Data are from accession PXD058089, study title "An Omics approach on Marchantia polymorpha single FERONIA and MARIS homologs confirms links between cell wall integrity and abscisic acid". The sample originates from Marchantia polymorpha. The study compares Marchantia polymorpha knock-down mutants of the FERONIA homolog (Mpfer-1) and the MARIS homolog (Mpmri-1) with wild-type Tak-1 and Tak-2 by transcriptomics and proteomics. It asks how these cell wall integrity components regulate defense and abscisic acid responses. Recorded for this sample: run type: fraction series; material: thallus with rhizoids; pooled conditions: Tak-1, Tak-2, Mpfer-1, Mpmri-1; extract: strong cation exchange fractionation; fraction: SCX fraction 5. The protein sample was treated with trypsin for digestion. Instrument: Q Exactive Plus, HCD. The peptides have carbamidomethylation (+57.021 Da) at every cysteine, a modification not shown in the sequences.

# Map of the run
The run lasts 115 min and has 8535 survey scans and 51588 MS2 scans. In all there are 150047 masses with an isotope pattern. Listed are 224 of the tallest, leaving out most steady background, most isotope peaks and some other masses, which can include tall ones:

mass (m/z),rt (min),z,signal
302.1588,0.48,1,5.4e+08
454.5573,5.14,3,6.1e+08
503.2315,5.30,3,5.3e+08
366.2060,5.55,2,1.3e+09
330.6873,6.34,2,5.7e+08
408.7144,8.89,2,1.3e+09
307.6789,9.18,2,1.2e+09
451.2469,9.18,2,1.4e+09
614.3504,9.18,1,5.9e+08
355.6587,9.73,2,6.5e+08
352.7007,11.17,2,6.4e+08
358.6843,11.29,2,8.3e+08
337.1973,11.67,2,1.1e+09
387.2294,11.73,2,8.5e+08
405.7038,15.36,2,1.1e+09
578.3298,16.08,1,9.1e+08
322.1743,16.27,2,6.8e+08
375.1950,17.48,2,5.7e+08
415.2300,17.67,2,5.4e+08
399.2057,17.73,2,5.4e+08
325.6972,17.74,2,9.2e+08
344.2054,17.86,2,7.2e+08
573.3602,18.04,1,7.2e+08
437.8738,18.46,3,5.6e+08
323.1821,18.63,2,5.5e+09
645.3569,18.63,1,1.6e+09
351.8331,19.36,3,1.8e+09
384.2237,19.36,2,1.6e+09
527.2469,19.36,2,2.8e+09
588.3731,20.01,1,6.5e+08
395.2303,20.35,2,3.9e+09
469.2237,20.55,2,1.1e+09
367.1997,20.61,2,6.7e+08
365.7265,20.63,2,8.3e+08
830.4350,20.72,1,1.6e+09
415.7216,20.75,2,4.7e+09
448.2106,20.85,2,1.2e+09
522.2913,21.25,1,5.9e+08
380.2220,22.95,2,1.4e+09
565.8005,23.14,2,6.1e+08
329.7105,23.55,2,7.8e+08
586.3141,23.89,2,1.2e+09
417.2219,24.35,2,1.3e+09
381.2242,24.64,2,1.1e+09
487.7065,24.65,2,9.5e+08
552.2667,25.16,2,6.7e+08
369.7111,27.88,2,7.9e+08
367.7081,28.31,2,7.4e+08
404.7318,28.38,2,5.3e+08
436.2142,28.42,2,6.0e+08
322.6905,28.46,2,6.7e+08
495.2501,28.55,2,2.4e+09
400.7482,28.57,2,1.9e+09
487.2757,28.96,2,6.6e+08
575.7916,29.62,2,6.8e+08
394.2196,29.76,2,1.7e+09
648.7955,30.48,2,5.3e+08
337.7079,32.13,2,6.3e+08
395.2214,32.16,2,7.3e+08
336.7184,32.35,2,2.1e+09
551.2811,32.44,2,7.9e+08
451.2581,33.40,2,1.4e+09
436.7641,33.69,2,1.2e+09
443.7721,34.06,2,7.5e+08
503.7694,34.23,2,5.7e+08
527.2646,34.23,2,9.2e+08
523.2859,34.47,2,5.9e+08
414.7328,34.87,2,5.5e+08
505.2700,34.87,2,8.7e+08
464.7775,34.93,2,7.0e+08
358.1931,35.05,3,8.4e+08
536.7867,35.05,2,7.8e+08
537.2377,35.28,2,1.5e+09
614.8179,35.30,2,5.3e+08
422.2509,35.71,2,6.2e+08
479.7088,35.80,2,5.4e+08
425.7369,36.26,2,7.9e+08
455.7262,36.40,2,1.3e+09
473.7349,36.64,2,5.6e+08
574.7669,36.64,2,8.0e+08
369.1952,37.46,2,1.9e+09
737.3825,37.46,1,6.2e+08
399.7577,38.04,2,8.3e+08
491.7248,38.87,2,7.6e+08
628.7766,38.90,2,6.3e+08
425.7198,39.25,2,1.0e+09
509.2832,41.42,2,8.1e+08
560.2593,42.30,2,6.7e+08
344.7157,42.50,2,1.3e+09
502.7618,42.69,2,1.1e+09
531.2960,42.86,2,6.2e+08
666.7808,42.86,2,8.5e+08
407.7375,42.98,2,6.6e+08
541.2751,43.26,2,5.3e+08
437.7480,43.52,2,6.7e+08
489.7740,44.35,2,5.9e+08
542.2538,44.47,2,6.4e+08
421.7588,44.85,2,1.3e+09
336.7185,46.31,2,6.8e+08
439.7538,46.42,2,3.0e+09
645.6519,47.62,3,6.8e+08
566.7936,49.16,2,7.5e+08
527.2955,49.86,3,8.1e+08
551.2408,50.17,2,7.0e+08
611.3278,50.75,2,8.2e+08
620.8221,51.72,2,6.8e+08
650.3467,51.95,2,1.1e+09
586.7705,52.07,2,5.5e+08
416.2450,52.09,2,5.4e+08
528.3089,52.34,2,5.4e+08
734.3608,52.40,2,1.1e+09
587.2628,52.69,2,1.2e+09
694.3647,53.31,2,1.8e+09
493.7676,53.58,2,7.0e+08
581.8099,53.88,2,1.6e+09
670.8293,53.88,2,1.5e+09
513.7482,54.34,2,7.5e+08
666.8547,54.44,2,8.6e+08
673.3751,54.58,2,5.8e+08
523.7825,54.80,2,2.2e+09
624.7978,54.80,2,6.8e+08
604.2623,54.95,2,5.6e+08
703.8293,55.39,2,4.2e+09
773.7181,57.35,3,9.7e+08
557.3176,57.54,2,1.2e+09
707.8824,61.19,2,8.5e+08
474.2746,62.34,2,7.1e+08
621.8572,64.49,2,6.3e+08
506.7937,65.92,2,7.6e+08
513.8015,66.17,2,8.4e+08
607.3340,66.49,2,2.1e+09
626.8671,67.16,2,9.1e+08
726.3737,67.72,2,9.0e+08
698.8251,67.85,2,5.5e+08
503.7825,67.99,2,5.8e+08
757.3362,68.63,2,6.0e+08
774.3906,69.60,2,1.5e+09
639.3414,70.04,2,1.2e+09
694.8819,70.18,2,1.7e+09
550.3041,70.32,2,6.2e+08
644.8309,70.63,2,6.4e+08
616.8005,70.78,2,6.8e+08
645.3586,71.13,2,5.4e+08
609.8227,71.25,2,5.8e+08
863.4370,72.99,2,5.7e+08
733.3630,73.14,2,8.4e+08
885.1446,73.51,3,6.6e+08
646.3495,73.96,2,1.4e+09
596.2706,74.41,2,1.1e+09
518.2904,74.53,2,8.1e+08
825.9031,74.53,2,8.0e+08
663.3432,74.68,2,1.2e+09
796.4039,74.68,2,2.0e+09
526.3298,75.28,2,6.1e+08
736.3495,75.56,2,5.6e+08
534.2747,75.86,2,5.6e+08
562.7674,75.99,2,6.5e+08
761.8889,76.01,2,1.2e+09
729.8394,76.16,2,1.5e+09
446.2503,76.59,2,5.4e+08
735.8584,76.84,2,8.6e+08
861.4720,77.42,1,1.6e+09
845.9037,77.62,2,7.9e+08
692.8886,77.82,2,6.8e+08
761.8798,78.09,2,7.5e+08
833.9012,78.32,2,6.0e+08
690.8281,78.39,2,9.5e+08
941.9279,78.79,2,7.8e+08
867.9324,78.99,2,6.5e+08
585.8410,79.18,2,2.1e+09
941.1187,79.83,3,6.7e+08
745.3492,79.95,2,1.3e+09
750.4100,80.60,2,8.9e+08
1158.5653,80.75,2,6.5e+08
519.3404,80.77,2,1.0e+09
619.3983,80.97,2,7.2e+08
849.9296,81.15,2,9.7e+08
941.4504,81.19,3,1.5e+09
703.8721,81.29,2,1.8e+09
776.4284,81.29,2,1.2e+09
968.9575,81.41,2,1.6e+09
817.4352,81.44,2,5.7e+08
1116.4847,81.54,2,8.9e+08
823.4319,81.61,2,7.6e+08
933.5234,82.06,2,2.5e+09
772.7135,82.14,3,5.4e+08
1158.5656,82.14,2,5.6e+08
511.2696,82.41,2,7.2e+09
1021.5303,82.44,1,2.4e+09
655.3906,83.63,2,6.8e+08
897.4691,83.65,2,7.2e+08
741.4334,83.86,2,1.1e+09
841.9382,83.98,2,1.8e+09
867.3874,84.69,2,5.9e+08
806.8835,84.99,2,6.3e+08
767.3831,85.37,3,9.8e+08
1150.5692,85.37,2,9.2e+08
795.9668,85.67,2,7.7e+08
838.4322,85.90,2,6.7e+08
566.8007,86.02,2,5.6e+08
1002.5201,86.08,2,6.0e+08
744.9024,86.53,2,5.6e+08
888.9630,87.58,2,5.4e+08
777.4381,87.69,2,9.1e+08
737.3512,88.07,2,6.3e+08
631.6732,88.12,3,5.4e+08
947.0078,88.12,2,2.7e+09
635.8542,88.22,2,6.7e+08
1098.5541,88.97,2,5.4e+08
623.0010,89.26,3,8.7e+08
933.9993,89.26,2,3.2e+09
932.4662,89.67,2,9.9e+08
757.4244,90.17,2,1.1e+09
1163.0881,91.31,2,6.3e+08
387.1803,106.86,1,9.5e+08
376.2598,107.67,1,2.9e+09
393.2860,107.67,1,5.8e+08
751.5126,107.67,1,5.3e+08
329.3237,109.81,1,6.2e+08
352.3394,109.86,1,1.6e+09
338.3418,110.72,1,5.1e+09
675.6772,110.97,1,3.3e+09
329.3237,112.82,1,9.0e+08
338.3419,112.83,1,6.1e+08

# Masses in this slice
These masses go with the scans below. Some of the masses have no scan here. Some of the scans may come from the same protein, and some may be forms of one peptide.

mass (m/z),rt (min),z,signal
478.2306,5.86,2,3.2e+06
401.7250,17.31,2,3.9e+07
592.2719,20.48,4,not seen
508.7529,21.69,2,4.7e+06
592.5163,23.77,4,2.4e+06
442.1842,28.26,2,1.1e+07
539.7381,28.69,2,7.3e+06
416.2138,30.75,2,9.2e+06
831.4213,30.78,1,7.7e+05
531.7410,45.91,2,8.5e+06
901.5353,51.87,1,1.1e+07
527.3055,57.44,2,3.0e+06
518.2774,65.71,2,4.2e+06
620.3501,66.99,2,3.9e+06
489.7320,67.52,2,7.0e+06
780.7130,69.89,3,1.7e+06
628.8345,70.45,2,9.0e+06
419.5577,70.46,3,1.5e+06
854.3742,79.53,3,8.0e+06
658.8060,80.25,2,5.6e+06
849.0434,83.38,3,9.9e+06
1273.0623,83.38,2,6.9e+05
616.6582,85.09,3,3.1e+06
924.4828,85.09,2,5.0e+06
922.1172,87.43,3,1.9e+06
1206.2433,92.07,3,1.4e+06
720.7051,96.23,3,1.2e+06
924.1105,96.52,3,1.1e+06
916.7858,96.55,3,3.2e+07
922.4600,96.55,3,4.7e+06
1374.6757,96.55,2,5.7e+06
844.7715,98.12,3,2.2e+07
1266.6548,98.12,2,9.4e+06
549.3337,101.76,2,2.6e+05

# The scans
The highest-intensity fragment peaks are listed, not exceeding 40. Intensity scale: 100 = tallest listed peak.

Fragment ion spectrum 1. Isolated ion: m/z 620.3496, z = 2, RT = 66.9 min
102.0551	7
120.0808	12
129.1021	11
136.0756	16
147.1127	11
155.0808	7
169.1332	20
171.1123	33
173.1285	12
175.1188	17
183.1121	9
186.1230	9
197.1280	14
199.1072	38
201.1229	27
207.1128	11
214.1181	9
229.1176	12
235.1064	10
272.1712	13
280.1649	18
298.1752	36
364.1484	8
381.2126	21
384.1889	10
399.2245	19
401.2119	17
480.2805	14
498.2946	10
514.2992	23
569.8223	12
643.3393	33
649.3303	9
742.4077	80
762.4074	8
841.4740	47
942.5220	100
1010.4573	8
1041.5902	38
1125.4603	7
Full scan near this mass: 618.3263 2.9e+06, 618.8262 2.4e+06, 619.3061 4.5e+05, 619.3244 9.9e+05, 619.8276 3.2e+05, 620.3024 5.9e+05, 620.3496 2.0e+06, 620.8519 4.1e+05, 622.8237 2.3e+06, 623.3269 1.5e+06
Shortlist: {"TPVTVVEIPER": 0.99}
Matched peaks: [(942.52, "y8"), (742.41, "y6"), (841.47, "y7"), (1041.59, "y9"), (199.11, "b2"), (298.18, "b3"), (643.34, "y5"), (171.11, "a2"), (201.12, "internal VT"), (514.30, "y4"), (381.21, "b4-H2O"), (169.13, "internal PV-CO"), (399.22, "b4"), (280.16, "b3-H2O"), (401.21, "y3"), (175.12, "y1"), (480.28, "b5-H2O"), (197.13, "internal PV"), (229.12, "internal VE"), (569.82, "y10++"), (173.13, "internal VT-CO"), (384.19, "y3-NH3"), (498.29, "b5"), (183.11, "internal VT-H2O"), (102.06, "immonium E")]

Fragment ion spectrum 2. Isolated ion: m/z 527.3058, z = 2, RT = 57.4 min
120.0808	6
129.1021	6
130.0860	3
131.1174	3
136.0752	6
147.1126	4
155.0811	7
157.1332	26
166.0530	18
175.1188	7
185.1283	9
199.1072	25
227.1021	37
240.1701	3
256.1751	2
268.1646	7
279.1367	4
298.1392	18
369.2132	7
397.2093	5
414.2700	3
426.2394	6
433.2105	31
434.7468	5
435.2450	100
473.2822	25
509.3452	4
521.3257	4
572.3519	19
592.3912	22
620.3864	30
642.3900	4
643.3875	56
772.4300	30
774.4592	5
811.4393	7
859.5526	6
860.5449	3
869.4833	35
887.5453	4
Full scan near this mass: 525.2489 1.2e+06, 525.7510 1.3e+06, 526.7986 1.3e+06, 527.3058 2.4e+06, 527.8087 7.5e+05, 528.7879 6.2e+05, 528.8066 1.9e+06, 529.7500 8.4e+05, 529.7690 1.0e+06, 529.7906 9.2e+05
Shortlist: {"ALPEAVGQLR": 0.99}
Matched peaks: [(435.25, "y8++"), (643.39, "y6"), (227.10, "internal PE"), (869.48, "y8"), (772.43, "y7"), (157.13, "a2"), (473.28, "y4"), (199.11, "internal PE-CO"), (572.35, "y5"), (298.14, "internal PEA"), (185.13, "b2"), (175.12, "y1"), (426.24, "y8-H2O++"), (397.21, "internal PEAV")]

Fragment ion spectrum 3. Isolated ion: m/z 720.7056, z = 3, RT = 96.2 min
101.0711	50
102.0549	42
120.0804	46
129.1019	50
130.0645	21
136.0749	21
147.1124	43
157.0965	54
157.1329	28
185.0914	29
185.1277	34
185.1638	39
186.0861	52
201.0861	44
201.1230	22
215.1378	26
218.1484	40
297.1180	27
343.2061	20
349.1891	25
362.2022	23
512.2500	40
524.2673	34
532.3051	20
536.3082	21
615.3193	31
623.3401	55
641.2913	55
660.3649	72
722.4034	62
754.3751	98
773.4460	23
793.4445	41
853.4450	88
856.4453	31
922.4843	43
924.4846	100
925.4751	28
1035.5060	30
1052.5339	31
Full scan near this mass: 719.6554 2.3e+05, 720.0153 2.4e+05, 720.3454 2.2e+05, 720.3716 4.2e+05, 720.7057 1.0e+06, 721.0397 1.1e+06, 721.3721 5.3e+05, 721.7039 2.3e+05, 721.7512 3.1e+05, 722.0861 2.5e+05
Shortlist: {"SPPLEVVAEGQQAVLEYMAK as its M+1 isotope": 0.98}
Matched peaks: [(924.48, "y8"), (754.38, "y6"), (853.45, "y7"), (722.40, "b7"), (623.34, "b6"), (641.29, "y5"), (157.10, "a2"), (186.09, "internal GQ"), (129.10, "y1-H2O"), (101.07, "immonium Q"), (201.09, "internal AE"), (147.11, "y1"), (922.48, "b9"), (102.05, "immonium E"), (793.44, "b8"), (512.25, "y4"), (218.15, "y2"), (524.27, "b5"), (1052.53, "y9"), (1035.51, "y9-NH3"), (185.09, "b2"), (349.19, "y3"), (201.12, "y2-NH3"), (136.07, "immonium Y"), (536.31, "internal PPLEV")]

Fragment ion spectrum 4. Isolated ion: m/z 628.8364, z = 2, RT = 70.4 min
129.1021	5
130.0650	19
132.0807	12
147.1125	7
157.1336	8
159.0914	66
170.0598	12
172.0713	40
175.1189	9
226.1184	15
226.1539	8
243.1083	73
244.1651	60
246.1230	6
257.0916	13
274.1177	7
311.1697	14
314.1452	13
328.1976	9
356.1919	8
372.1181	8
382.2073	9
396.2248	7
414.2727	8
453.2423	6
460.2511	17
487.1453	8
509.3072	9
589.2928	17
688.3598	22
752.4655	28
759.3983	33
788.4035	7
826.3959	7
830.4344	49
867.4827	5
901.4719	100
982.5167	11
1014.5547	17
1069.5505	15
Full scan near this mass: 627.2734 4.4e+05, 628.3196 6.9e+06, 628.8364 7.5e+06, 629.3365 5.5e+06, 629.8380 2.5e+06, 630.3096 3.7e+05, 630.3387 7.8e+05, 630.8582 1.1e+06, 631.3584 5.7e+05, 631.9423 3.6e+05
Shortlist: {"GNAIAAAVEGVER": 0.99}
Matched peaks: [(901.47, "y9"), (243.11, "b3"), (830.43, "y8"), (172.07, "b2"), (759.40, "y7"), (688.36, "y6"), (460.25, "y4"), (1014.55, "y10"), (589.29, "y5"), (175.12, "y1"), (328.20, "a4"), (356.19, "b4")]
Probable co-eluting peptide: WSDDPQLGIPK (2+, m/z 628.32): y1 147.11, y2 244.17, b2 274.12, y4 414.27, y7 752.47, y9 982.52, y10 1069.55

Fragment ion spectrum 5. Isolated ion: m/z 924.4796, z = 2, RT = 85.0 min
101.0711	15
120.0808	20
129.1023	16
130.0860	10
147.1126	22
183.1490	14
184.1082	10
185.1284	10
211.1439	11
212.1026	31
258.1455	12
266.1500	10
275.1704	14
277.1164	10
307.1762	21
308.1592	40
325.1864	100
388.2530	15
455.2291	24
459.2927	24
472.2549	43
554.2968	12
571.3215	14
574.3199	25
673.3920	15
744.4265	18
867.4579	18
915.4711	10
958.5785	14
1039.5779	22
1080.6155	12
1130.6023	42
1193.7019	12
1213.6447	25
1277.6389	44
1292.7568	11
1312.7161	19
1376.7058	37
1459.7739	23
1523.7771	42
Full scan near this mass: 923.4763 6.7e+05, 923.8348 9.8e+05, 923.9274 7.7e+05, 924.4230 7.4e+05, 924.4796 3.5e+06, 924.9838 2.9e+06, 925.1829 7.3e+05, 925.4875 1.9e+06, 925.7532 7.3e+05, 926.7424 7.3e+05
Shortlist: {"NPIFVM(+15.99)GDTLAVDALQK": 0.99}
Matched peaks: [(325.19, "b3"), (1277.64, "y12"), (472.25, "b4"), (1523.78, "y14"), (1130.60, "y11"), (308.16, "b3-NH3"), (1376.71, "y13"), (212.10, "b2"), (574.32, "y5"), (1213.64, "y12-CH4SO"), (459.29, "y4"), (455.23, "b4-NH3"), (1459.77, "y14-CH4SO"), (147.11, "y1"), (307.18, "b3-H2O"), (120.08, "immonium F"), (1312.72, "y13-CH4SO"), (867.46, "y16++"), (744.43, "y7"), (129.10, "y1-H2O"), (388.25, "y3"), (673.39, "y6"), (101.07, "immonium Q"), (275.17, "y2"), (571.32, "b5"), (183.15, "internal PI-CO"), (554.30, "b5-NH3"), (258.15, "y2-NH3"), (211.14, "internal PI"), (915.47, "precursor-H2O++"), (184.11, "a2"), (130.09, "y1-NH3"), (185.13, "internal LA")]

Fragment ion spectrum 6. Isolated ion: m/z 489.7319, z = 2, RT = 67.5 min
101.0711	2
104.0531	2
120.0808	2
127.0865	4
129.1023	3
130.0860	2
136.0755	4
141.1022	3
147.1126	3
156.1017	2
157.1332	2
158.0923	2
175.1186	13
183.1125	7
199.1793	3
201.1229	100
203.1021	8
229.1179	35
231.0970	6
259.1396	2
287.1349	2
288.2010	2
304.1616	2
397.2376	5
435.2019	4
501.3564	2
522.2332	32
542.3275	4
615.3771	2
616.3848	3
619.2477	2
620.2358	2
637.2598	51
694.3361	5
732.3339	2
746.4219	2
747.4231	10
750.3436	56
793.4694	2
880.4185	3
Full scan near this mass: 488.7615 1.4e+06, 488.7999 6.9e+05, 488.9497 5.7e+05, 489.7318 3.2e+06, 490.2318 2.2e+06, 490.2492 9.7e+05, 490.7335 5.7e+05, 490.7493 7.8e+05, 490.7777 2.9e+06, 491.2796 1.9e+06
Shortlist: {"DLLDSMER": 0.99}
Matched peaks: [(201.12, "a2"), (750.34, "y6"), (637.26, "y5"), (229.12, "b2"), (522.23, "y4"), (175.12, "y1"), (435.20, "y3"), (619.25, "y5-H2O"), (104.05, "immonium M"), (304.16, "y2"), (158.09, "y1-NH3"), (620.24, "y5-NH3"), (732.33, "y6-H2O"), (287.13, "y2-NH3")]

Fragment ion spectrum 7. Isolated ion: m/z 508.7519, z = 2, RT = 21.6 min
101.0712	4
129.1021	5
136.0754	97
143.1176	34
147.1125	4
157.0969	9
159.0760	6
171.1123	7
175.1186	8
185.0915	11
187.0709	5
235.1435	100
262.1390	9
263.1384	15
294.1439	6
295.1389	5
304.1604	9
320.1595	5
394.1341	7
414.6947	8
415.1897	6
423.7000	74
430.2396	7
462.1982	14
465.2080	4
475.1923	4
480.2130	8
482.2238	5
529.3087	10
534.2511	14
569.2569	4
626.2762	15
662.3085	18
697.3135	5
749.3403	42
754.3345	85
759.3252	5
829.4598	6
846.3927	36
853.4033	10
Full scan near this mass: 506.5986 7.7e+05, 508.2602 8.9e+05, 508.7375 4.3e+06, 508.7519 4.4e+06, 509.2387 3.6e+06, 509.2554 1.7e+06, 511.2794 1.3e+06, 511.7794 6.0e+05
Shortlist: {"GLPSQTEER": 0.95}
Matched peaks: [(423.70, "y7++"), (749.34, "y6"), (846.39, "y7"), (143.12, "a2"), (662.31, "y5"), (534.25, "y4"), (304.16, "y2"), (414.69, "y7-H2O++"), (175.12, "y1"), (171.11, "b2"), (415.19, "y3-H2O"), (101.07, "immonium Q")]
Probable co-eluting peptide: YVGAGSGYDK (2+, m/z 508.74): y1 147.11, y2 262.14, b2 263.14, b3 320.16, y4 482.22, y5 569.26, y6 626.28, y7 697.31, y8 754.33, y9 853.40

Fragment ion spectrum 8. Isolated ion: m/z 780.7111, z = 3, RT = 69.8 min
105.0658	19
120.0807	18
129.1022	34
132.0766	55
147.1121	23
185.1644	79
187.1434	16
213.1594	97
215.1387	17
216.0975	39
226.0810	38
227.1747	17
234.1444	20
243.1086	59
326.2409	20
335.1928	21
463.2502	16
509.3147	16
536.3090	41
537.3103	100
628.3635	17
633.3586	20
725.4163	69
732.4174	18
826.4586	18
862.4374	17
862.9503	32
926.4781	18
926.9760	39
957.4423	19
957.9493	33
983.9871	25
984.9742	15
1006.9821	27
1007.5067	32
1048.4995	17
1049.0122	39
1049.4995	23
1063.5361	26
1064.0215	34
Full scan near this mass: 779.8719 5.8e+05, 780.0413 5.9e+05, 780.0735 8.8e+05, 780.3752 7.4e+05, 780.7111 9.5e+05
Shortlist: {"NQEDGAGTSDLDKFQVAVQTSK as its M+2 isotope": 0.90}
Matched peaks: [(243.11, "b2"), (926.98, "y18++ isotope"), (226.08, "b2-NH3"), (129.10, "y1-H2O"), (983.99, "y19++"), (147.11, "y1"), (335.19, "y3"), (234.14, "y2"), (633.36, "y6"), (120.08, "immonium F"), (732.42, "y7"), (926.48, "y18++"), (1048.50, "y20++"), (862.44, "y16++"), (463.25, "y4")]

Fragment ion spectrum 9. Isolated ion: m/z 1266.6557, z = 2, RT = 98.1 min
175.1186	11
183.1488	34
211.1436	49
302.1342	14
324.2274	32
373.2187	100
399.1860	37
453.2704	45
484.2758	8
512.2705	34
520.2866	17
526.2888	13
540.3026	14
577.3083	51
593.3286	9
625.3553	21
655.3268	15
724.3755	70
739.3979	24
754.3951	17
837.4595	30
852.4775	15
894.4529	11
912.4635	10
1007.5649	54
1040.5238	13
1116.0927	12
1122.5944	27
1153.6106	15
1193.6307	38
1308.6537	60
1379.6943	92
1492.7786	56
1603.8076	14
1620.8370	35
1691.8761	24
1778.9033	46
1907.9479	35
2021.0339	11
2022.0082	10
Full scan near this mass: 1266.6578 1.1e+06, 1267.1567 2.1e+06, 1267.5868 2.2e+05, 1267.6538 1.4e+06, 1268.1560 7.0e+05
Shortlist: {"SDVPIIESAQLADADGLIFGFPTR": 0.99}
Matched peaks: [(373.22, "y3"), (1379.69, "y13"), (724.38, "y6"), (1308.65, "y12"), (1492.78, "y14"), (1007.56, "y9"), (577.31, "y5"), (211.14, "internal PI"), (1778.90, "y17"), (453.27, "internal PIIE"), (1193.63, "y11"), (399.19, "b4"), (1907.95, "y18"), (1620.84, "y15"), (183.15, "internal PI-CO"), (512.27, "b5"), (324.23, "internal PII"), (837.46, "y7"), (1122.59, "y10"), (1691.88, "y16"), (625.36, "b6"), (520.29, "y4"), (754.40, "b7"), (1153.61, "b11"), (1603.81, "y15-NH3"), (302.13, "b3"), (540.30, "internal PIIES"), (1040.52, "b10"), (1116.09, "y21++"), (894.45, "b9-H2O"), (2021.03, "y19"), (175.12, "y1"), (912.46, "b9"), (484.28, "a5")]

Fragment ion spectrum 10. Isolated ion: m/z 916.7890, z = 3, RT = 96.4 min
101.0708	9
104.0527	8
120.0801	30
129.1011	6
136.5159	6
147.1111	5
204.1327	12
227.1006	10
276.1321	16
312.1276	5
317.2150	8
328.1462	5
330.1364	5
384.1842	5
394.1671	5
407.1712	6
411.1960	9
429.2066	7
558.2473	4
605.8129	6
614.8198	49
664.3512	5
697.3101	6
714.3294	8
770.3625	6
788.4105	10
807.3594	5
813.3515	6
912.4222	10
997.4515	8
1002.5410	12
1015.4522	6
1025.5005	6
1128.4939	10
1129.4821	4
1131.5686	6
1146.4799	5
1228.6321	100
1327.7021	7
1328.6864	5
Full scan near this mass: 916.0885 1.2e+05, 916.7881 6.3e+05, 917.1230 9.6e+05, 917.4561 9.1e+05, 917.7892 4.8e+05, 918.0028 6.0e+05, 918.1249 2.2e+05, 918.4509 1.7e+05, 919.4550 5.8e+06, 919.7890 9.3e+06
Shortlist: {"GANSVEGVEATMFQVPETLNEEVLGK": 0.99}
Matched peaks: [(1228.63, "y11"), (614.82, "y11++"), (120.08, "immonium F"), (276.13, "internal FQ"), (1002.54, "y9"), (204.13, "y2"), (788.41, "y7"), (227.10, "internal PE"), (1128.49, "b12-H2O"), (101.07, "a2"), (411.20, "b5-H2O"), (104.05, "immonium M"), (997.45, "b11-H2O"), (714.33, "b8"), (317.22, "y3"), (1327.70, "y12"), (429.21, "b5"), (697.31, "b8-NH3"), (605.81, "y11-H2O++"), (129.10, "y1-H2O"), (1015.45, "b11"), (407.17, "internal MFQ"), (1131.57, "y10"), (328.15, "internal PET"), (664.35, "y12++"), (147.11, "y1"), (312.13, "b4-H2O"), (330.14, "b4"), (558.25, "b6"), (1129.48, "b12-NH3")]

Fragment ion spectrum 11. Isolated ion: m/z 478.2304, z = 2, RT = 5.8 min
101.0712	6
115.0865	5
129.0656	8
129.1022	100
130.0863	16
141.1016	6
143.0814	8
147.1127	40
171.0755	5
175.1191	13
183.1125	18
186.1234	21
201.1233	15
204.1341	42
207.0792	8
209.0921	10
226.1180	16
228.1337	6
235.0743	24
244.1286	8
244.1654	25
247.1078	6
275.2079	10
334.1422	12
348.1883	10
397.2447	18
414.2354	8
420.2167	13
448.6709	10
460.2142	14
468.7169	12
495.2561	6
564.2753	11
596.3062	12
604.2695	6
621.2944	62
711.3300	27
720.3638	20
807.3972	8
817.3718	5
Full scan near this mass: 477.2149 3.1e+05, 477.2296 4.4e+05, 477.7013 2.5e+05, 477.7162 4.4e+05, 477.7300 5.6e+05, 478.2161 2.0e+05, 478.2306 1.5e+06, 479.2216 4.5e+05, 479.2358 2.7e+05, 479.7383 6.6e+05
Shortlist: {"DKDTFGSGK as its M+1 isotope": 0.99}
Matched peaks: [(129.10, "y1-H2O"), (204.13, "y2"), (147.11, "y1"), (711.33, "y7"), (186.12, "y2-H2O"), (130.09, "y1-NH3"), (226.12, "b2-H2O"), (420.22, "y8++"), (596.31, "y6"), (348.19, "y4"), (244.13, "b2"), (495.26, "y5")]

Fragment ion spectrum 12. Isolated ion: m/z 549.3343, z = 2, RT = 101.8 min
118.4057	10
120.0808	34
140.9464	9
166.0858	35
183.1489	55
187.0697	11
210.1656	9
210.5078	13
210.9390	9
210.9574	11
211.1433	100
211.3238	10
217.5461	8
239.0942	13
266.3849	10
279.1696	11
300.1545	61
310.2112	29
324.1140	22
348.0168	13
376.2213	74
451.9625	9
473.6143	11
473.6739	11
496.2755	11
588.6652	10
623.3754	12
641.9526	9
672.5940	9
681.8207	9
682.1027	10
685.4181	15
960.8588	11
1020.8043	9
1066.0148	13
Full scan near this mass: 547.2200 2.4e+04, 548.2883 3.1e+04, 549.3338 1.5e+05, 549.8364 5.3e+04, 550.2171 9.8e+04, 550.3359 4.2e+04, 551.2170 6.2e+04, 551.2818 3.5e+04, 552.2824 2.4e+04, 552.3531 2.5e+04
Shortlist: unassigned

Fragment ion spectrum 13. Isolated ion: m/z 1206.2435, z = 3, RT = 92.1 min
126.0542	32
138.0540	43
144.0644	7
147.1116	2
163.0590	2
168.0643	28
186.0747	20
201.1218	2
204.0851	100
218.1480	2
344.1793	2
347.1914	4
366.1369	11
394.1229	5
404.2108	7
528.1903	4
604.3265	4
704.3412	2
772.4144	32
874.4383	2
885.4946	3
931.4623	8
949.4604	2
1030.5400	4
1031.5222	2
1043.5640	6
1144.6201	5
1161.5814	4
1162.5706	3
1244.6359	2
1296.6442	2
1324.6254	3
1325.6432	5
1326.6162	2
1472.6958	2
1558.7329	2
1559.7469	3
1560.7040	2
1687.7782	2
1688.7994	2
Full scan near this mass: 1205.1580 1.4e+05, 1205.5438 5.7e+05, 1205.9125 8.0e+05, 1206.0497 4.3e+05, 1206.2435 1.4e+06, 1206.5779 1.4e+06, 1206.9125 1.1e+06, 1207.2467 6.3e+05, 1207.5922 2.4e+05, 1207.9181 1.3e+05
Shortlist: no peptide assigned
Part of the spectrum fits: YDDLSEQSFYMVGGIEEVAEK (2+, m/z 1205.05): y1 147.11, y3 347.19, b3 394.12, y6 704.34, y10 1030.54, y11 1161.58

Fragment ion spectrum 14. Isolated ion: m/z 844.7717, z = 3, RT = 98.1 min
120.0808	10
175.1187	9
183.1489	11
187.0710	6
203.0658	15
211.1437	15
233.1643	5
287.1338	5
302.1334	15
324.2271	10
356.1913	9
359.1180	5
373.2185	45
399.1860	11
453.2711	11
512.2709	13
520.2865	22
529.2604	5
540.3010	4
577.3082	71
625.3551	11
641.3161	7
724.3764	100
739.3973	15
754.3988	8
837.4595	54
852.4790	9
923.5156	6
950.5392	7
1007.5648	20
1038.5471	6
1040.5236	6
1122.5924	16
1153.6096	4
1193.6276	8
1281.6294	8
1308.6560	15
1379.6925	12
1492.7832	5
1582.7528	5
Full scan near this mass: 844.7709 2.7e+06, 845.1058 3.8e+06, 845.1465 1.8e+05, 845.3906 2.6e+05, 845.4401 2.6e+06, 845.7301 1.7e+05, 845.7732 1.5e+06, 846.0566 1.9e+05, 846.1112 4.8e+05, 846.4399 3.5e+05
Same neutral mass as scan 9, at another charge and at about the same time. Recurring here: that scan's y6, y7, y9, y10, y11, y12, y13 and y14.
Shortlist: {"SDVPIIESAQLADADGLIFGFPTR": 0.99}
Matched peaks: [(724.38, "y6"), (577.31, "y5"), (837.46, "y7"), (373.22, "y3"), (520.29, "y4"), (1007.56, "y9"), (1122.59, "y10"), (203.07, "b2"), (302.13, "b3"), (211.14, "internal PI"), (1308.66, "y12"), (512.27, "b5"), (1379.69, "y13"), (183.15, "internal PI-CO"), (453.27, "internal PIIE"), (399.19, "b4"), (625.36, "b6"), (120.08, "immonium F"), (324.23, "internal PII"), (356.19, "y3-NH3"), (175.12, "y1"), (1193.63, "y11"), (754.40, "b7"), (950.54, "y8"), (187.07, "internal AD"), (1040.52, "b10"), (1492.78, "y14"), (359.12, "internal DADG"), (1582.75, "b16"), (287.13, "internal SAQ"), (1153.61, "b11"), (540.30, "internal PIIES")]

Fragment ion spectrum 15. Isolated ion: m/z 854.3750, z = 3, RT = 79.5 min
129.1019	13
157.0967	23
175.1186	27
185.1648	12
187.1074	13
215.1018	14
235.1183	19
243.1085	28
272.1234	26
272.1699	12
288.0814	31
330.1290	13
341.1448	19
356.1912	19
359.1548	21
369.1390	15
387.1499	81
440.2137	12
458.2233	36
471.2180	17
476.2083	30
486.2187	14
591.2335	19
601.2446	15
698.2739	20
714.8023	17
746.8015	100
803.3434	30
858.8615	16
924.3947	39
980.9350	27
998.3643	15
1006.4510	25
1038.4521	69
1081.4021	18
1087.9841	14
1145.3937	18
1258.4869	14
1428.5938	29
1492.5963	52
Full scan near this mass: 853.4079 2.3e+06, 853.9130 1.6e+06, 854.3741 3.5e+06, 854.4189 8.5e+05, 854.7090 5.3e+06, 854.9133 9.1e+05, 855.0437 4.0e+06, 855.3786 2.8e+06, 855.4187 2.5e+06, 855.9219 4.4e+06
Shortlist: {"VGDDVDLNQLPHIM(+15.99)YEDDEGDR": 0.99}
Matched peaks: [(746.80, "y12++"), (387.15, "b4"), (1038.45, "y17++"), (1492.60, "y12"), (924.39, "y15++"), (458.22, "a5"), (288.08, "internal GDD"), (476.21, "y4"), (803.34, "y13++"), (1428.59, "y12-CH4SO"), (243.11, "internal NQ"), (980.94, "y16++"), (175.12, "y1"), (272.12, "b3"), (1006.45, "y17-CH4SO++"), (157.10, "b2"), (359.15, "a4"), (698.27, "y11++"), (356.19, "internal LNQ"), (235.12, "internal PH"), (591.23, "y5"), (1145.39, "y9"), (1081.40, "y9-CH4SO"), (714.80, "y12-CH4SO++"), (471.22, "internal DLNQ"), (858.86, "y14-NH3++"), (369.14, "b4-H2O"), (998.36, "y8"), (601.24, "b6"), (215.10, "internal DV"), (1087.98, "y18++"), (486.22, "b5"), (1258.49, "y10"), (187.11, "internal DV-CO"), (129.10, "a2"), (330.13, "internal DDV")]

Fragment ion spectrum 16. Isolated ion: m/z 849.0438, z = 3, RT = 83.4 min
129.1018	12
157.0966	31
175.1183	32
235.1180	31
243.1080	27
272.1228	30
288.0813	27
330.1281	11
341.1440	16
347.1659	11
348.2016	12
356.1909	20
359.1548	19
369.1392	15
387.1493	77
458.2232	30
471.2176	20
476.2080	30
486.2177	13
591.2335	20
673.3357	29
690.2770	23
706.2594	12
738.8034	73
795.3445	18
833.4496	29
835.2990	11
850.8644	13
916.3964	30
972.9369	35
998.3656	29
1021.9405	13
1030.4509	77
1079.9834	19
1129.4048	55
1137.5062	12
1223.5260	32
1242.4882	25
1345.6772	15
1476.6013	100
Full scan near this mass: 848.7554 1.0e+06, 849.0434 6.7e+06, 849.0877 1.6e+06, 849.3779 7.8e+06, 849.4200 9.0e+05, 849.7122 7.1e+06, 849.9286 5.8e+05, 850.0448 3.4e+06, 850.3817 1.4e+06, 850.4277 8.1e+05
Compared with scan 15, this peptide measures about 15.99 Da lighter. Shared peaks include that scan's b2, b3, b4, b5, y1, y4, y5 and y8. Moved by the same mass, divided by the ion's charge: that scan's y9 to 1129.40, y10 to 1242.49, y11++ to 690.28, y12 to 1476.60, y12++ to 738.80.
Shortlist: {"VGDDVDLNQLPHIMYEDDEGDR": 0.99}
Matched peaks: [(1476.60, "y12"), (387.15, "b4"), (1030.45, "y17++"), (738.80, "y12++"), (1129.40, "y9"), (972.94, "y16++"), (175.12, "y1"), (1223.53, "y21++"), (157.10, "b2"), (235.12, "internal PH"), (458.22, "a5"), (916.40, "y15++"), (272.12, "b3"), (476.21, "y4"), (998.37, "y8"), (243.11, "internal NQ"), (288.08, "internal GDD"), (1242.49, "y10"), (690.28, "y11++"), (471.22, "internal DLNQ"), (591.23, "y5"), (356.19, "internal LNQ"), (359.15, "a4"), (1079.98, "y18++"), (795.34, "y13++"), (369.14, "b4-H2O"), (486.22, "b5"), (850.86, "y14-NH3++"), (1021.94, "y17-NH3++"), (1137.51, "y19++"), (348.20, "internal LPH"), (706.26, "y6"), (129.10, "a2"), (347.17, "y3"), (835.30, "y7"), (330.13, "internal DDV")]

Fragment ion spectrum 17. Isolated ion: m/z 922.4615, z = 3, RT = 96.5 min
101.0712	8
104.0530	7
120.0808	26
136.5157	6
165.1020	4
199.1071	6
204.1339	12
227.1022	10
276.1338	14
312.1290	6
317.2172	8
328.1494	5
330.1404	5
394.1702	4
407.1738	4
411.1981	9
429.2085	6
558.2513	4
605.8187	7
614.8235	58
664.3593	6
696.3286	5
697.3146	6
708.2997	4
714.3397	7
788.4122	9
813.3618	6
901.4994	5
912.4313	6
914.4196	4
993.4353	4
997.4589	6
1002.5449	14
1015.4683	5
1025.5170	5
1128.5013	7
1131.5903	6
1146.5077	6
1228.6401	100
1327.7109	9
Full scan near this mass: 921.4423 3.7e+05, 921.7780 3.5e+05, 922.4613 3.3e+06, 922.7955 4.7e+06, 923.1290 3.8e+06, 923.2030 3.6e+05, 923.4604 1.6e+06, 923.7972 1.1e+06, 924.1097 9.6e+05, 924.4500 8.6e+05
Shortlist: {"GANSVEGVEATM(+15.99)FQVPETLNEEVLGK as its M+1 isotope": 0.90}
Matched peaks: [(1228.64, "y11"), (614.82, "y11++"), (120.08, "immonium F"), (276.13, "internal FQ"), (1002.54, "y9"), (204.13, "y2"), (227.10, "internal PE"), (411.20, "b5-H2O"), (1327.71, "y12"), (788.41, "y7"), (317.22, "y3"), (101.07, "a2"), (605.82, "y11-H2O++"), (714.34, "b8"), (104.05, "immonium M"), (664.36, "y12++"), (199.11, "internal PE-CO"), (429.21, "b5"), (312.13, "b4-H2O"), (997.46, "b11-H2O"), (697.31, "b8-NH3"), (1131.59, "y10"), (1015.47, "b11"), (328.15, "internal PET"), (901.50, "y8"), (696.33, "b8-H2O"), (330.14, "b4"), (914.42, "b10"), (558.25, "b6")]

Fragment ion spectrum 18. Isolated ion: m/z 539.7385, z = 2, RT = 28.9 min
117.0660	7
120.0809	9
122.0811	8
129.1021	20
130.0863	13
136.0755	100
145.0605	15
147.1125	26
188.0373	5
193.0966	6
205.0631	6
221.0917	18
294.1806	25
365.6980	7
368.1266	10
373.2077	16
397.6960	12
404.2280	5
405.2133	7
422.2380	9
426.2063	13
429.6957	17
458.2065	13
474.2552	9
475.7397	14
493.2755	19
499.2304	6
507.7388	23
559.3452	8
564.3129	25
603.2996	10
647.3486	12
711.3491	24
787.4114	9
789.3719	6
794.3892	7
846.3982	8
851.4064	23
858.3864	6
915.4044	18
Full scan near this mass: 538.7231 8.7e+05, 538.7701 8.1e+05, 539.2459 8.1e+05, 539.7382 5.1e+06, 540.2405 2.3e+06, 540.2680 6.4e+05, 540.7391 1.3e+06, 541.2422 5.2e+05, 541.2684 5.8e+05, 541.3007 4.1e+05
Shortlist: {"YGM(+15.99)M(+15.99)AAQFK": 0.99}
Matched peaks: [(136.08, "immonium Y"), (147.11, "y1"), (564.31, "y5"), (294.18, "y2"), (711.35, "y6"), (507.74, "precursor-CH4SO++"), (851.41, "y8-CH4SO"), (129.10, "y1-H2O"), (493.28, "y4"), (915.40, "y8"), (221.09, "b2"), (429.70, "y7++"), (130.09, "y1-NH3"), (426.21, "y8-CH4SO++"), (458.21, "y8++"), (647.35, "y6-CH4SO"), (397.70, "y7-CH4SO++"), (368.13, "b3"), (120.08, "immonium F"), (422.24, "y3"), (794.39, "y7-CH4SO"), (405.21, "y3-NH3"), (193.10, "a2"), (858.39, "y7"), (205.06, "internal GM(+15.99)"), (404.23, "y3-H2O")]

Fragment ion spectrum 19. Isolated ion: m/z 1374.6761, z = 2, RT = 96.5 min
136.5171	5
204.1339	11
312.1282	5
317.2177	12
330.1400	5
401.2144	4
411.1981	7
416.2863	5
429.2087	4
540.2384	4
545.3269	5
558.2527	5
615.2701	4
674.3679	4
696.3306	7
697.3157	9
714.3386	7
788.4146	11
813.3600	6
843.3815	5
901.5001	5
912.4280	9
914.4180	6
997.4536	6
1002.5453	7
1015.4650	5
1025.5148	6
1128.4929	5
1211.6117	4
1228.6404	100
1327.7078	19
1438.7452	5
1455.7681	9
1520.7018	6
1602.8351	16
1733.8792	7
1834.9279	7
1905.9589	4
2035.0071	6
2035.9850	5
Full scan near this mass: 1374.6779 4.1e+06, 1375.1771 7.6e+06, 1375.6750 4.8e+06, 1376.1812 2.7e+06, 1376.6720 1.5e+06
The same neutral mass as scan 10, at another charge and at about the same time. Recurring here: scan 10's b8, b11, y2, y3, y7, y9, y11 and y12.
Shortlist: {"GANSVEGVEATMFQVPETLNEEVLGK": 0.99}
Matched peaks: [(1228.64, "y11"), (1327.71, "y12"), (1602.84, "y14"), (317.22, "y3"), (204.13, "y2"), (788.41, "y7"), (1455.77, "y13"), (697.32, "b8-NH3"), (1834.93, "y16"), (1733.88, "y15"), (411.20, "b5-H2O"), (714.34, "b8"), (696.33, "b8-H2O"), (1002.55, "y9"), (2035.01, "y18"), (1520.70, "b15"), (914.42, "b10"), (997.45, "b11-H2O"), (312.13, "b4-H2O"), (545.33, "y5"), (1128.49, "b12-H2O"), (843.38, "b9"), (901.50, "y8"), (330.14, "b4"), (416.29, "y4"), (1438.75, "y13-NH3"), (1015.47, "b11"), (558.25, "b6"), (1211.61, "y11-NH3"), (540.24, "b6-H2O"), (1905.96, "y17"), (429.21, "b5"), (674.37, "y6"), (615.27, "b7"), (401.21, "a5")]

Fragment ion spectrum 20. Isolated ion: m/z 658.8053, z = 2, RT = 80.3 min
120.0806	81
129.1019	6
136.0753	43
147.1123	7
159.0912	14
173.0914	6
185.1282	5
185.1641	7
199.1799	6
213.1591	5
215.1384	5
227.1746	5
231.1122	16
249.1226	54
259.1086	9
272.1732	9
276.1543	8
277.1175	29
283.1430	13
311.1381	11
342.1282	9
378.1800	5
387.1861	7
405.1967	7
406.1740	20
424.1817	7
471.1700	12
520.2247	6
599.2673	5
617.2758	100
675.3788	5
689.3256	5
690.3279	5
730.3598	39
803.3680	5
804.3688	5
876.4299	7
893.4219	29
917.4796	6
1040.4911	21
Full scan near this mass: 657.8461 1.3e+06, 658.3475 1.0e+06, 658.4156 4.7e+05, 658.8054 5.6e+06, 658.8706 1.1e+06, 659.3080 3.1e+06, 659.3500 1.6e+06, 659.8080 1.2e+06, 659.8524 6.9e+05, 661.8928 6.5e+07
Shortlist: {"EFFYLPDEEK": 0.99}
Matched peaks: [(617.28, "y5"), (120.08, "immonium F"), (249.12, "a2"), (136.08, "immonium Y"), (730.36, "y6"), (277.12, "b2"), (893.42, "y7"), (1040.49, "y8"), (406.17, "b3-H2O"), (283.14, "internal FY-CO"), (471.17, "internal PDEE"), (311.14, "internal FY"), (342.13, "internal PDE"), (259.11, "b2-H2O"), (276.15, "y2"), (424.18, "b3"), (387.19, "y3-H2O"), (405.20, "y3"), (147.11, "y1"), (520.22, "y4"), (129.10, "y1-H2O"), (599.27, "y5-H2O")]

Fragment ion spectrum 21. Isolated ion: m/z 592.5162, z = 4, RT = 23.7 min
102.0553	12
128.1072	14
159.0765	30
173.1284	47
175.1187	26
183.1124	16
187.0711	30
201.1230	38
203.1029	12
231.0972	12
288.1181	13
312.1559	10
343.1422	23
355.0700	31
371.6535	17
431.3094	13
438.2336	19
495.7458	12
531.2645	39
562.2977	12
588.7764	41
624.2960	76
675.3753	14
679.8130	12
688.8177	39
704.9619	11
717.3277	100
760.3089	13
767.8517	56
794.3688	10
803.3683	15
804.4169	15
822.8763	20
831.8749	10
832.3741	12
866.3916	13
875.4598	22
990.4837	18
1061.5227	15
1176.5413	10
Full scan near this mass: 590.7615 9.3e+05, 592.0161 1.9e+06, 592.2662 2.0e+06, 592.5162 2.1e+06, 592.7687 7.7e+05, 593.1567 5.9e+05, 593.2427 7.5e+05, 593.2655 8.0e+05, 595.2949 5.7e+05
Shortlist: {"VTEN(+0.98)GNSGATGEADADAEEDKKR as its M+2 isotope": 0.75, "VTENGN(+0.98)SGATGEADADAEEDKKR as its M+2 isotope": 0.15}
Matched peaks (best match): [(717.33, "y13++"), (624.30, "y11++"), (767.85, "y14++"), (173.13, "a2"), (588.78, "y10++"), (688.82, "y12++"), (531.26, "y9++"), (201.12, "b2"), (187.07, "internal GE"), (159.08, "internal TG"), (175.12, "y1"), (875.46, "y7"), (822.88, "y16-H2O++"), (438.23, "y7++"), (990.48, "y8"), (183.11, "b2-H2O"), (804.42, "y6"), (803.37, "y15++"), (1061.52, "y9"), (675.38, "y5"), (431.31, "y3"), (760.31, "b8"), (288.12, "internal TGE"), (866.39, "y17-H2O++"), (495.75, "y8++"), (102.06, "immonium E"), (679.81, "y12-H2O++"), (203.10, "internal TE-CO"), (832.37, "y16++ isotope"), (231.10, "internal TE"), (312.16, "b3-H2O"), (831.87, "y16++"), (1176.54, "y10"), (794.37, "y15-H2O++")]

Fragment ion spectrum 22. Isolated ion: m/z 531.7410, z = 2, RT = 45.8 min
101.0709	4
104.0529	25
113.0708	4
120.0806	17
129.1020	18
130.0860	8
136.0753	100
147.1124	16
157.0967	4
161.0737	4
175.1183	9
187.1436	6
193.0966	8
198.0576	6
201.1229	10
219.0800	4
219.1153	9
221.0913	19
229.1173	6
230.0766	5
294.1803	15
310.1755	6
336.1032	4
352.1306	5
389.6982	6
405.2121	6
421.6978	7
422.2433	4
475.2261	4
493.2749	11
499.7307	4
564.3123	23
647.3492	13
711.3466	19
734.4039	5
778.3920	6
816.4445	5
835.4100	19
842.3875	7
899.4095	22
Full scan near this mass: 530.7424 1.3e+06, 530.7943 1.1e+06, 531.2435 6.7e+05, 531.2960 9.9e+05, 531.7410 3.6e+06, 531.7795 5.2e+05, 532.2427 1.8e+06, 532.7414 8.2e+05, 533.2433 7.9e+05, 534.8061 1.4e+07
Against scan 18, this peptide measures about 16.00 Da lighter. Recurring here: that scan's b2, y1, y2, y3, y4, y5 and y6. Shifted by that mass, divided by the ion's charge: that scan's b3 to 352.13, y7 to 842.39, y7++ to 421.70, y8 to 899.41.
Shortlist: {"YGMM(+15.99)AAQFK": 0.99}
Matched peaks: [(136.08, "immonium Y"), (104.05, "immonium M"), (564.31, "y5"), (899.41, "y8"), (711.35, "y6"), (835.41, "y8-CH4SO"), (221.09, "b2"), (129.10, "y1-H2O"), (120.08, "immonium F"), (147.11, "y1"), (294.18, "y2"), (647.35, "y6-CH4SO"), (493.27, "y4"), (193.10, "a2"), (130.09, "y1-NH3"), (421.70, "y7++"), (842.39, "y7"), (778.39, "y7-CH4SO"), (405.21, "y3-NH3"), (389.70, "y7-CH4SO++"), (352.13, "b3"), (101.07, "immonium Q"), (422.24, "y3"), (219.08, "internal M(+15.99)A"), (336.10, "internal GMM(+15.99)")]

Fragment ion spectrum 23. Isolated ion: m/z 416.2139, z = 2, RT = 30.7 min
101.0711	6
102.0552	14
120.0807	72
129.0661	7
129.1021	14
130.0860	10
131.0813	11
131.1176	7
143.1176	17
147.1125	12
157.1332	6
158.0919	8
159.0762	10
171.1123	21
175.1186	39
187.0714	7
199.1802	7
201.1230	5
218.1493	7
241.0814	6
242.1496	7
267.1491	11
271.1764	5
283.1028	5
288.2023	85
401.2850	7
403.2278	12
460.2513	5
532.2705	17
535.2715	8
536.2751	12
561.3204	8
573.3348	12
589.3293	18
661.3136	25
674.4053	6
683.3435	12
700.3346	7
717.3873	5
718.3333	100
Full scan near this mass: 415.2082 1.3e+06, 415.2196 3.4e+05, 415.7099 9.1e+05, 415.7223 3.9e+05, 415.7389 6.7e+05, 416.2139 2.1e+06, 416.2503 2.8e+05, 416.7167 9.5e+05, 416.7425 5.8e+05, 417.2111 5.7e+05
Shortlist: {"LGEEDIR": 0.98}
Matched peaks: [(718.33, "y6"), (288.20, "y2"), (175.12, "y1"), (661.31, "y5"), (171.11, "b2"), (143.12, "a2"), (532.27, "y4"), (102.06, "immonium E"), (403.23, "y3"), (159.08, "internal GE-CO"), (158.09, "y1-NH3"), (187.07, "internal GE"), (271.18, "y2-NH3")]

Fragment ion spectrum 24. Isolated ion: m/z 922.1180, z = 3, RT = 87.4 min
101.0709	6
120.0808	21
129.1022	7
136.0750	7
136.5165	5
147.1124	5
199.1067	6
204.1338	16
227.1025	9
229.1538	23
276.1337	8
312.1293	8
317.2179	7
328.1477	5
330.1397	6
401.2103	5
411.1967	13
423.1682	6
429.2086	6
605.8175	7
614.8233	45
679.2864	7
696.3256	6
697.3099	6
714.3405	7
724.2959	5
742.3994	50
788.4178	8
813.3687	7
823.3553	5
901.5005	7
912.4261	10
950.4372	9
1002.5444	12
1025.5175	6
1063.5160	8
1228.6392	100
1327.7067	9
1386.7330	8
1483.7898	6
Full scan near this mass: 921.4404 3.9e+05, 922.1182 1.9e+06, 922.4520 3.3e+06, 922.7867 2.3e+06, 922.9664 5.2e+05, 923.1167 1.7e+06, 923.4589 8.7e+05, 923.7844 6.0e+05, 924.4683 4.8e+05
Compared with scan 10, this peptide measures about 15.99 Da heavier. Shared peaks include scan 10's y1, y2, y3, y7, y9, y11, y11++ and y12.
Shortlist: {"GANSVEGVEATM(+15.99)FQVPETLNEEVLGK": 0.90}
Matched peaks: [(1228.64, "y11"), (614.82, "y11++"), (120.08, "immonium F"), (204.13, "y2"), (411.20, "b5-H2O"), (1002.54, "y9"), (227.10, "internal PE"), (1327.71, "y12"), (312.13, "b4-H2O"), (276.13, "internal FQ"), (788.42, "y7"), (317.22, "y3"), (605.82, "y11-H2O++"), (714.34, "b8"), (129.10, "y1-H2O"), (901.50, "y8"), (101.07, "a2"), (330.14, "b4"), (697.31, "b8-NH3"), (429.21, "b5"), (423.17, "internal M(+15.99)FQ"), (696.33, "b8-H2O"), (199.11, "internal PE-CO"), (328.15, "internal PET"), (401.21, "a5"), (147.11, "y1")]
Probable co-eluting peptide: GESSPPLLLSALGEACSR (2+, m/z 922.47): y6 679.29, y9 950.44, y10 1063.52, y13 1386.73, y14 1483.79

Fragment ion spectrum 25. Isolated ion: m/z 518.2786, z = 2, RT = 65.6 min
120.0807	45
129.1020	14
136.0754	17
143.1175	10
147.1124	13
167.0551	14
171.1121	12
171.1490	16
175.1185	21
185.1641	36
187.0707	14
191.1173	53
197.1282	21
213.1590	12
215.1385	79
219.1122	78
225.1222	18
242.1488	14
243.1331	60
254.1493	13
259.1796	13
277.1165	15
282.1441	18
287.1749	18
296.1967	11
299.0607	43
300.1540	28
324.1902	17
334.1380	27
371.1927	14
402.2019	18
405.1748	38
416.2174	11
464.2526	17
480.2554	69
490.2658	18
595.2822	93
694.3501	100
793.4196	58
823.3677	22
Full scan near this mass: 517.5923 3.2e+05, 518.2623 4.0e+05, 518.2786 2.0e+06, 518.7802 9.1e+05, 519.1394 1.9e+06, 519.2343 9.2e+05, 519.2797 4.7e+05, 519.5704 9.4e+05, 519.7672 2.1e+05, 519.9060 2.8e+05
Shortlist: {"ELVVDGFTR": 0.99}
Matched peaks: [(694.35, "y6"), (595.28, "y5"), (215.14, "a2"), (480.26, "y4"), (243.13, "b2"), (793.42, "y7"), (120.08, "immonium F"), (185.16, "internal LV-CO"), (175.12, "y1"), (225.12, "b2-H2O"), (324.19, "b3-H2O"), (371.19, "internal VVDG"), (213.16, "internal LV")]

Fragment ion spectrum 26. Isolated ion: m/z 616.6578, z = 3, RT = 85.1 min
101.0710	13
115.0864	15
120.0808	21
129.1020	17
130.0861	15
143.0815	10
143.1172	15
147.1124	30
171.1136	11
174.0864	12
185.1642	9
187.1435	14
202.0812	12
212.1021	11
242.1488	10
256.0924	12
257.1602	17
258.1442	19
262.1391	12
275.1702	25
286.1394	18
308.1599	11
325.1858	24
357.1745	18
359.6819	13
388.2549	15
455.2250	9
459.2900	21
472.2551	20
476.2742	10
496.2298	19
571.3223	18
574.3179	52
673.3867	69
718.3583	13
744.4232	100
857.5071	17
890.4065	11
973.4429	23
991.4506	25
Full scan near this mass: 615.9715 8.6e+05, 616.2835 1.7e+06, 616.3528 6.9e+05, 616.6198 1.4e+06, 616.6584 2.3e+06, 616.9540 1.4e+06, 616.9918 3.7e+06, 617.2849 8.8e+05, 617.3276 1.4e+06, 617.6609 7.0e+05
The same neutral mass as scan 5, in a different charge state and at about the same time. The peaks in common include scan 5's b5, y1, y2, y3, y4, y5, y6 and y7.
Shortlist: {"NPIFVM(+15.99)GDTLAVDALQK": 0.98}
Matched peaks: [(744.42, "y7"), (673.39, "y6"), (574.32, "y5"), (147.11, "y1"), (275.17, "y2"), (991.45, "b9"), (325.19, "b3"), (973.44, "b9-H2O"), (120.08, "immonium F"), (459.29, "y4"), (472.26, "b4"), (258.14, "y2-NH3"), (571.32, "b5"), (286.14, "internal AVD"), (357.17, "internal AVDA"), (857.51, "y8"), (257.16, "y2-H2O"), (129.10, "y1-H2O"), (130.09, "y1-NH3"), (143.12, "internal AV-CO"), (388.25, "y3"), (101.07, "immonium Q"), (718.36, "b6"), (308.16, "b3-NH3"), (212.10, "b2"), (171.11, "internal AV"), (890.41, "b8"), (242.15, "internal LQ"), (455.23, "b4-NH3")]

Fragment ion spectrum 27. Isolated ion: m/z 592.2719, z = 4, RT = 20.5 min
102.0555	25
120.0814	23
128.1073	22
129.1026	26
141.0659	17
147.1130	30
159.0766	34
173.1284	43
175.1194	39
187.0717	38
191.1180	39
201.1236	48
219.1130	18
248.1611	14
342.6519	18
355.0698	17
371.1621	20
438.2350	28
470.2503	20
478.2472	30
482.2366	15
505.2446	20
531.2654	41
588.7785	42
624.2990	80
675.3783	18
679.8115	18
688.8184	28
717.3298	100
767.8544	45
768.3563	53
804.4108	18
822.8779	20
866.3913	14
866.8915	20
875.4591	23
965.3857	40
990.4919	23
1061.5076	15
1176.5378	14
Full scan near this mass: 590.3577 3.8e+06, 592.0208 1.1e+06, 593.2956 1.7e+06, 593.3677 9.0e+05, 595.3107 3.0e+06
Shortlist: {"VTENGNSGATGEADADAEEDKKR as its M+2 isotope": 0.95}
Matched peaks: [(717.33, "y13++"), (624.30, "y11++"), (768.36, "y14++ isotope"), (201.12, "b2"), (767.85, "y14++"), (173.13, "a2"), (588.78, "y10++"), (531.27, "y9++"), (175.12, "y1"), (187.07, "internal GE"), (159.08, "internal TG"), (438.24, "y7++"), (688.82, "y12++"), (102.06, "immonium E"), (990.49, "y8"), (875.46, "y7"), (866.89, "y17-NH3++"), (822.88, "y16-H2O++"), (675.38, "y5"), (679.81, "y12-H2O++"), (141.07, "internal TG-H2O"), (866.39, "y17-H2O++")]

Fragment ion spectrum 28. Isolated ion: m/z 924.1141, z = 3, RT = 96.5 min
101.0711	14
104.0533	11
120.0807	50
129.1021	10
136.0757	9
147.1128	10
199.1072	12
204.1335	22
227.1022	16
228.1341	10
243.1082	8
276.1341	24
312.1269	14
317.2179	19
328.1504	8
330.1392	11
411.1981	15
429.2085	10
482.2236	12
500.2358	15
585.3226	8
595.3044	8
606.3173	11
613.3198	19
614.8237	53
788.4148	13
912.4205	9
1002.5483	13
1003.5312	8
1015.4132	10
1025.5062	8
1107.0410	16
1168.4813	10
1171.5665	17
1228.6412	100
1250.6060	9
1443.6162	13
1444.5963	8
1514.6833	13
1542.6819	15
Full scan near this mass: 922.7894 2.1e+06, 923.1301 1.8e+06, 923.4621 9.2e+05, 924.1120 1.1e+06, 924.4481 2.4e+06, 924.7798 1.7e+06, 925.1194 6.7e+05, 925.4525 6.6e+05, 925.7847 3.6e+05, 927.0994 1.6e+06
Shortlist: {"GANSVEGVEATMFQVPETLNEEVLGK with a sodium ion in place of a proton (+21.982 Da) (unlocalised)": 0.40}
Matched peaks: [(1228.64, "y11"), (614.82, "y11++"), (120.08, "immonium F"), (276.13, "internal FQ"), (204.13, "y2"), (317.22, "y3"), (1171.57, "y21++"), (227.10, "internal PE"), (1107.04, "y20++"), (1542.68, "b15"), (411.20, "b5-H2O"), (101.07, "a2"), (312.13, "b4-H2O"), (1002.55, "y9"), (1514.68, "a15"), (788.41, "y7"), (1443.62, "b14"), (199.11, "internal PE-CO"), (330.14, "b4"), (104.05, "immonium M"), (1168.48, "b12"), (147.11, "y1"), (228.13, "internal QV"), (129.10, "y1-H2O"), (429.21, "b5"), (243.11, "b3"), (328.15, "internal PET")]

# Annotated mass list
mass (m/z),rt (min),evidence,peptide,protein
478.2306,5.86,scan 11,DKDTFGSGK as its M+1 isotope,Myb-like domain-containing protein (A0A176VSF2)
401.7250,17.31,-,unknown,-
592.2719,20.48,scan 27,VTENGNSGATGEADADAEEDKKR as its M+2 isotope,Myb-like domain-containing protein (A0A176VSF2)
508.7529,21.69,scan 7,GLPSQTEER,Fe2OG dioxygenase domain-containing protein (A0AAF6B2N5)
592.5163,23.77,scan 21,VTEN(+0.98)GNSGATGEADADAEEDKKR as its M+2 isotope (uncertain),Myb-like domain-containing protein (A0A176VSF2)
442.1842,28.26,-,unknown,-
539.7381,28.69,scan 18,YGM(+15.99)M(+15.99)AAQFK,NAD(P)H dehydrogenase (quinone) (A0A176WHV2)
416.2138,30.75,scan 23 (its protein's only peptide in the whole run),LGEEDIR,Cytochrome c-553 (A0A176VLB0) (rests on one peptide)
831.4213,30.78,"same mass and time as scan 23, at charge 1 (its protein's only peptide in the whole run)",LGEEDIR,Cytochrome c-553 (A0A176VLB0) (rests on one peptide)
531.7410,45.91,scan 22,YGMM(+15.99)AAQFK,NAD(P)H dehydrogenase (quinone) (A0A176WHV2)
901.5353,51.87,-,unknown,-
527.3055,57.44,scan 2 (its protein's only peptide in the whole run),ALPEAVGQLR,Uncharacterized protein (A0A176WK65) (rests on one peptide)
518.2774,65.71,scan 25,ELVVDGFTR,Myb-like domain-containing protein (A0A176VSF2)
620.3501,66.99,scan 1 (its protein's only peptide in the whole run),TPVTVVEIPER,Smr domain-containing protein (A0A176WLV3) (rests on one peptide)
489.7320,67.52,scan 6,DLLDSMER,Myb-like domain-containing protein (A0A176VSF2)
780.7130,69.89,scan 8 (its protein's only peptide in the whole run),NQEDGAGTSDLDKFQVAVQTSK as its M+2 isotope,Smr domain-containing protein (A0A176WLV3) (rests on one peptide)
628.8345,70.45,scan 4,GNAIAAAVEGVER,CBS domain-containing protein (A0A176VTJ3)
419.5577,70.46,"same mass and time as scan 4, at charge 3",GNAIAAAVEGVER,CBS domain-containing protein (A0A176VTJ3)
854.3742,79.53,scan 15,VGDDVDLNQLPHIM(+15.99)YEDDEGDR,CBS domain-containing protein (A0A176VTJ3)
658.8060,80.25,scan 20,EFFYLPDEEK,Fe2OG dioxygenase domain-containing protein (A0AAF6B2N5)
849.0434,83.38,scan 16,VGDDVDLNQLPHIMYEDDEGDR,CBS domain-containing protein (A0A176VTJ3)
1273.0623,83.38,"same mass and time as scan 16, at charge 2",VGDDVDLNQLPHIMYEDDEGDR,CBS domain-containing protein (A0A176VTJ3)
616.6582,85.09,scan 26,NPIFVM(+15.99)GDTLAVDALQK,CBS domain-containing protein (A0A176VTJ3)
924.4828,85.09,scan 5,NPIFVM(+15.99)GDTLAVDALQK,CBS domain-containing protein (A0A176VTJ3)
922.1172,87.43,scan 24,GANSVEGVEATM(+15.99)FQVPETLNEEVLGK,NAD(P)H dehydrogenase (quinone) (A0A176WHV2)
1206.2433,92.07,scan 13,unknown,-
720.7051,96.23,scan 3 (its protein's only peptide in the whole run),SPPLEVVAEGQQAVLEYMAK as its M+1 isotope,Uncharacterized protein (A0A176WK65) (rests on one peptide)
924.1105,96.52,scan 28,"GANSVEGVEATMFQVPETLNEEVLGK plus a sodium ion in place of a proton (+21.982 Da), site not determined (only a guess)","NAD(P)H dehydrogenase (quinone) (A0A176WHV2), if the peptide is right"
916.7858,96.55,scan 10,GANSVEGVEATMFQVPETLNEEVLGK,NAD(P)H dehydrogenase (quinone) (A0A176WHV2)
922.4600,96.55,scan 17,GANSVEGVEATM(+15.99)FQVPETLNEEVLGK as its M+1 isotope,NAD(P)H dehydrogenase (quinone) (A0A176WHV2)
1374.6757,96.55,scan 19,GANSVEGVEATMFQVPETLNEEVLGK,NAD(P)H dehydrogenase (quinone) (A0A176WHV2)
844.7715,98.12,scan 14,SDVPIIESAQLADADGLIFGFPTR,NAD(P)H dehydrogenase (quinone) (A0A176WHV2)
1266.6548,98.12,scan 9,SDVPIIESAQLADADGLIFGFPTR,NAD(P)H dehydrogenase (quinone) (A0A176WHV2)
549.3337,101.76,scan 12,unknown,-

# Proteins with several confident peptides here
- Scans 1 and 8: 2 peptides of Smr domain-containing protein (AXG93_3105s1340, A0A176WLV3). These scans cover residues 734-744 and 794-815 of its 889 residues.
- Scans 2 and 3: 2 peptides of Uncharacterized protein (AXG93_1200s1160, A0A176WK65). These scans cover residues 246-255 and 363-382 of its 438 residues.
- Scans 4, 5, 15, 16 and 26: 3 peptides of CBS domain-containing protein (AXG93_2079s1210, A0A176VTJ3). These scans cover residues 131-147, 188-200 and 458-479 of its 575 residues.
- Scans 6, 11, 21, 25 and 27: 4 peptides of Myb-like domain-containing protein (AXG93_2717s1050, A0A176VSF2). These scans cover residues 256-278, 383-391, 405-413 and 482-489 of its 650 residues.
- Scans 7 and 20: 2 peptides of Fe2OG dioxygenase domain-containing protein (Mp_3g19700, A0AAF6B2N5). These scans cover residues 154-163 and 344-352 of its 410 residues.
- Scans 9, 10, 14, 17, 18, 19, 22 and 24: 3 peptides of NAD(P)H dehydrogenase (quinone) (AXG93_4085s1300, A0A176WHV2). These scans cover residues 26-51 and 58-90 of its 204 residues. Scan 28 may belong here too.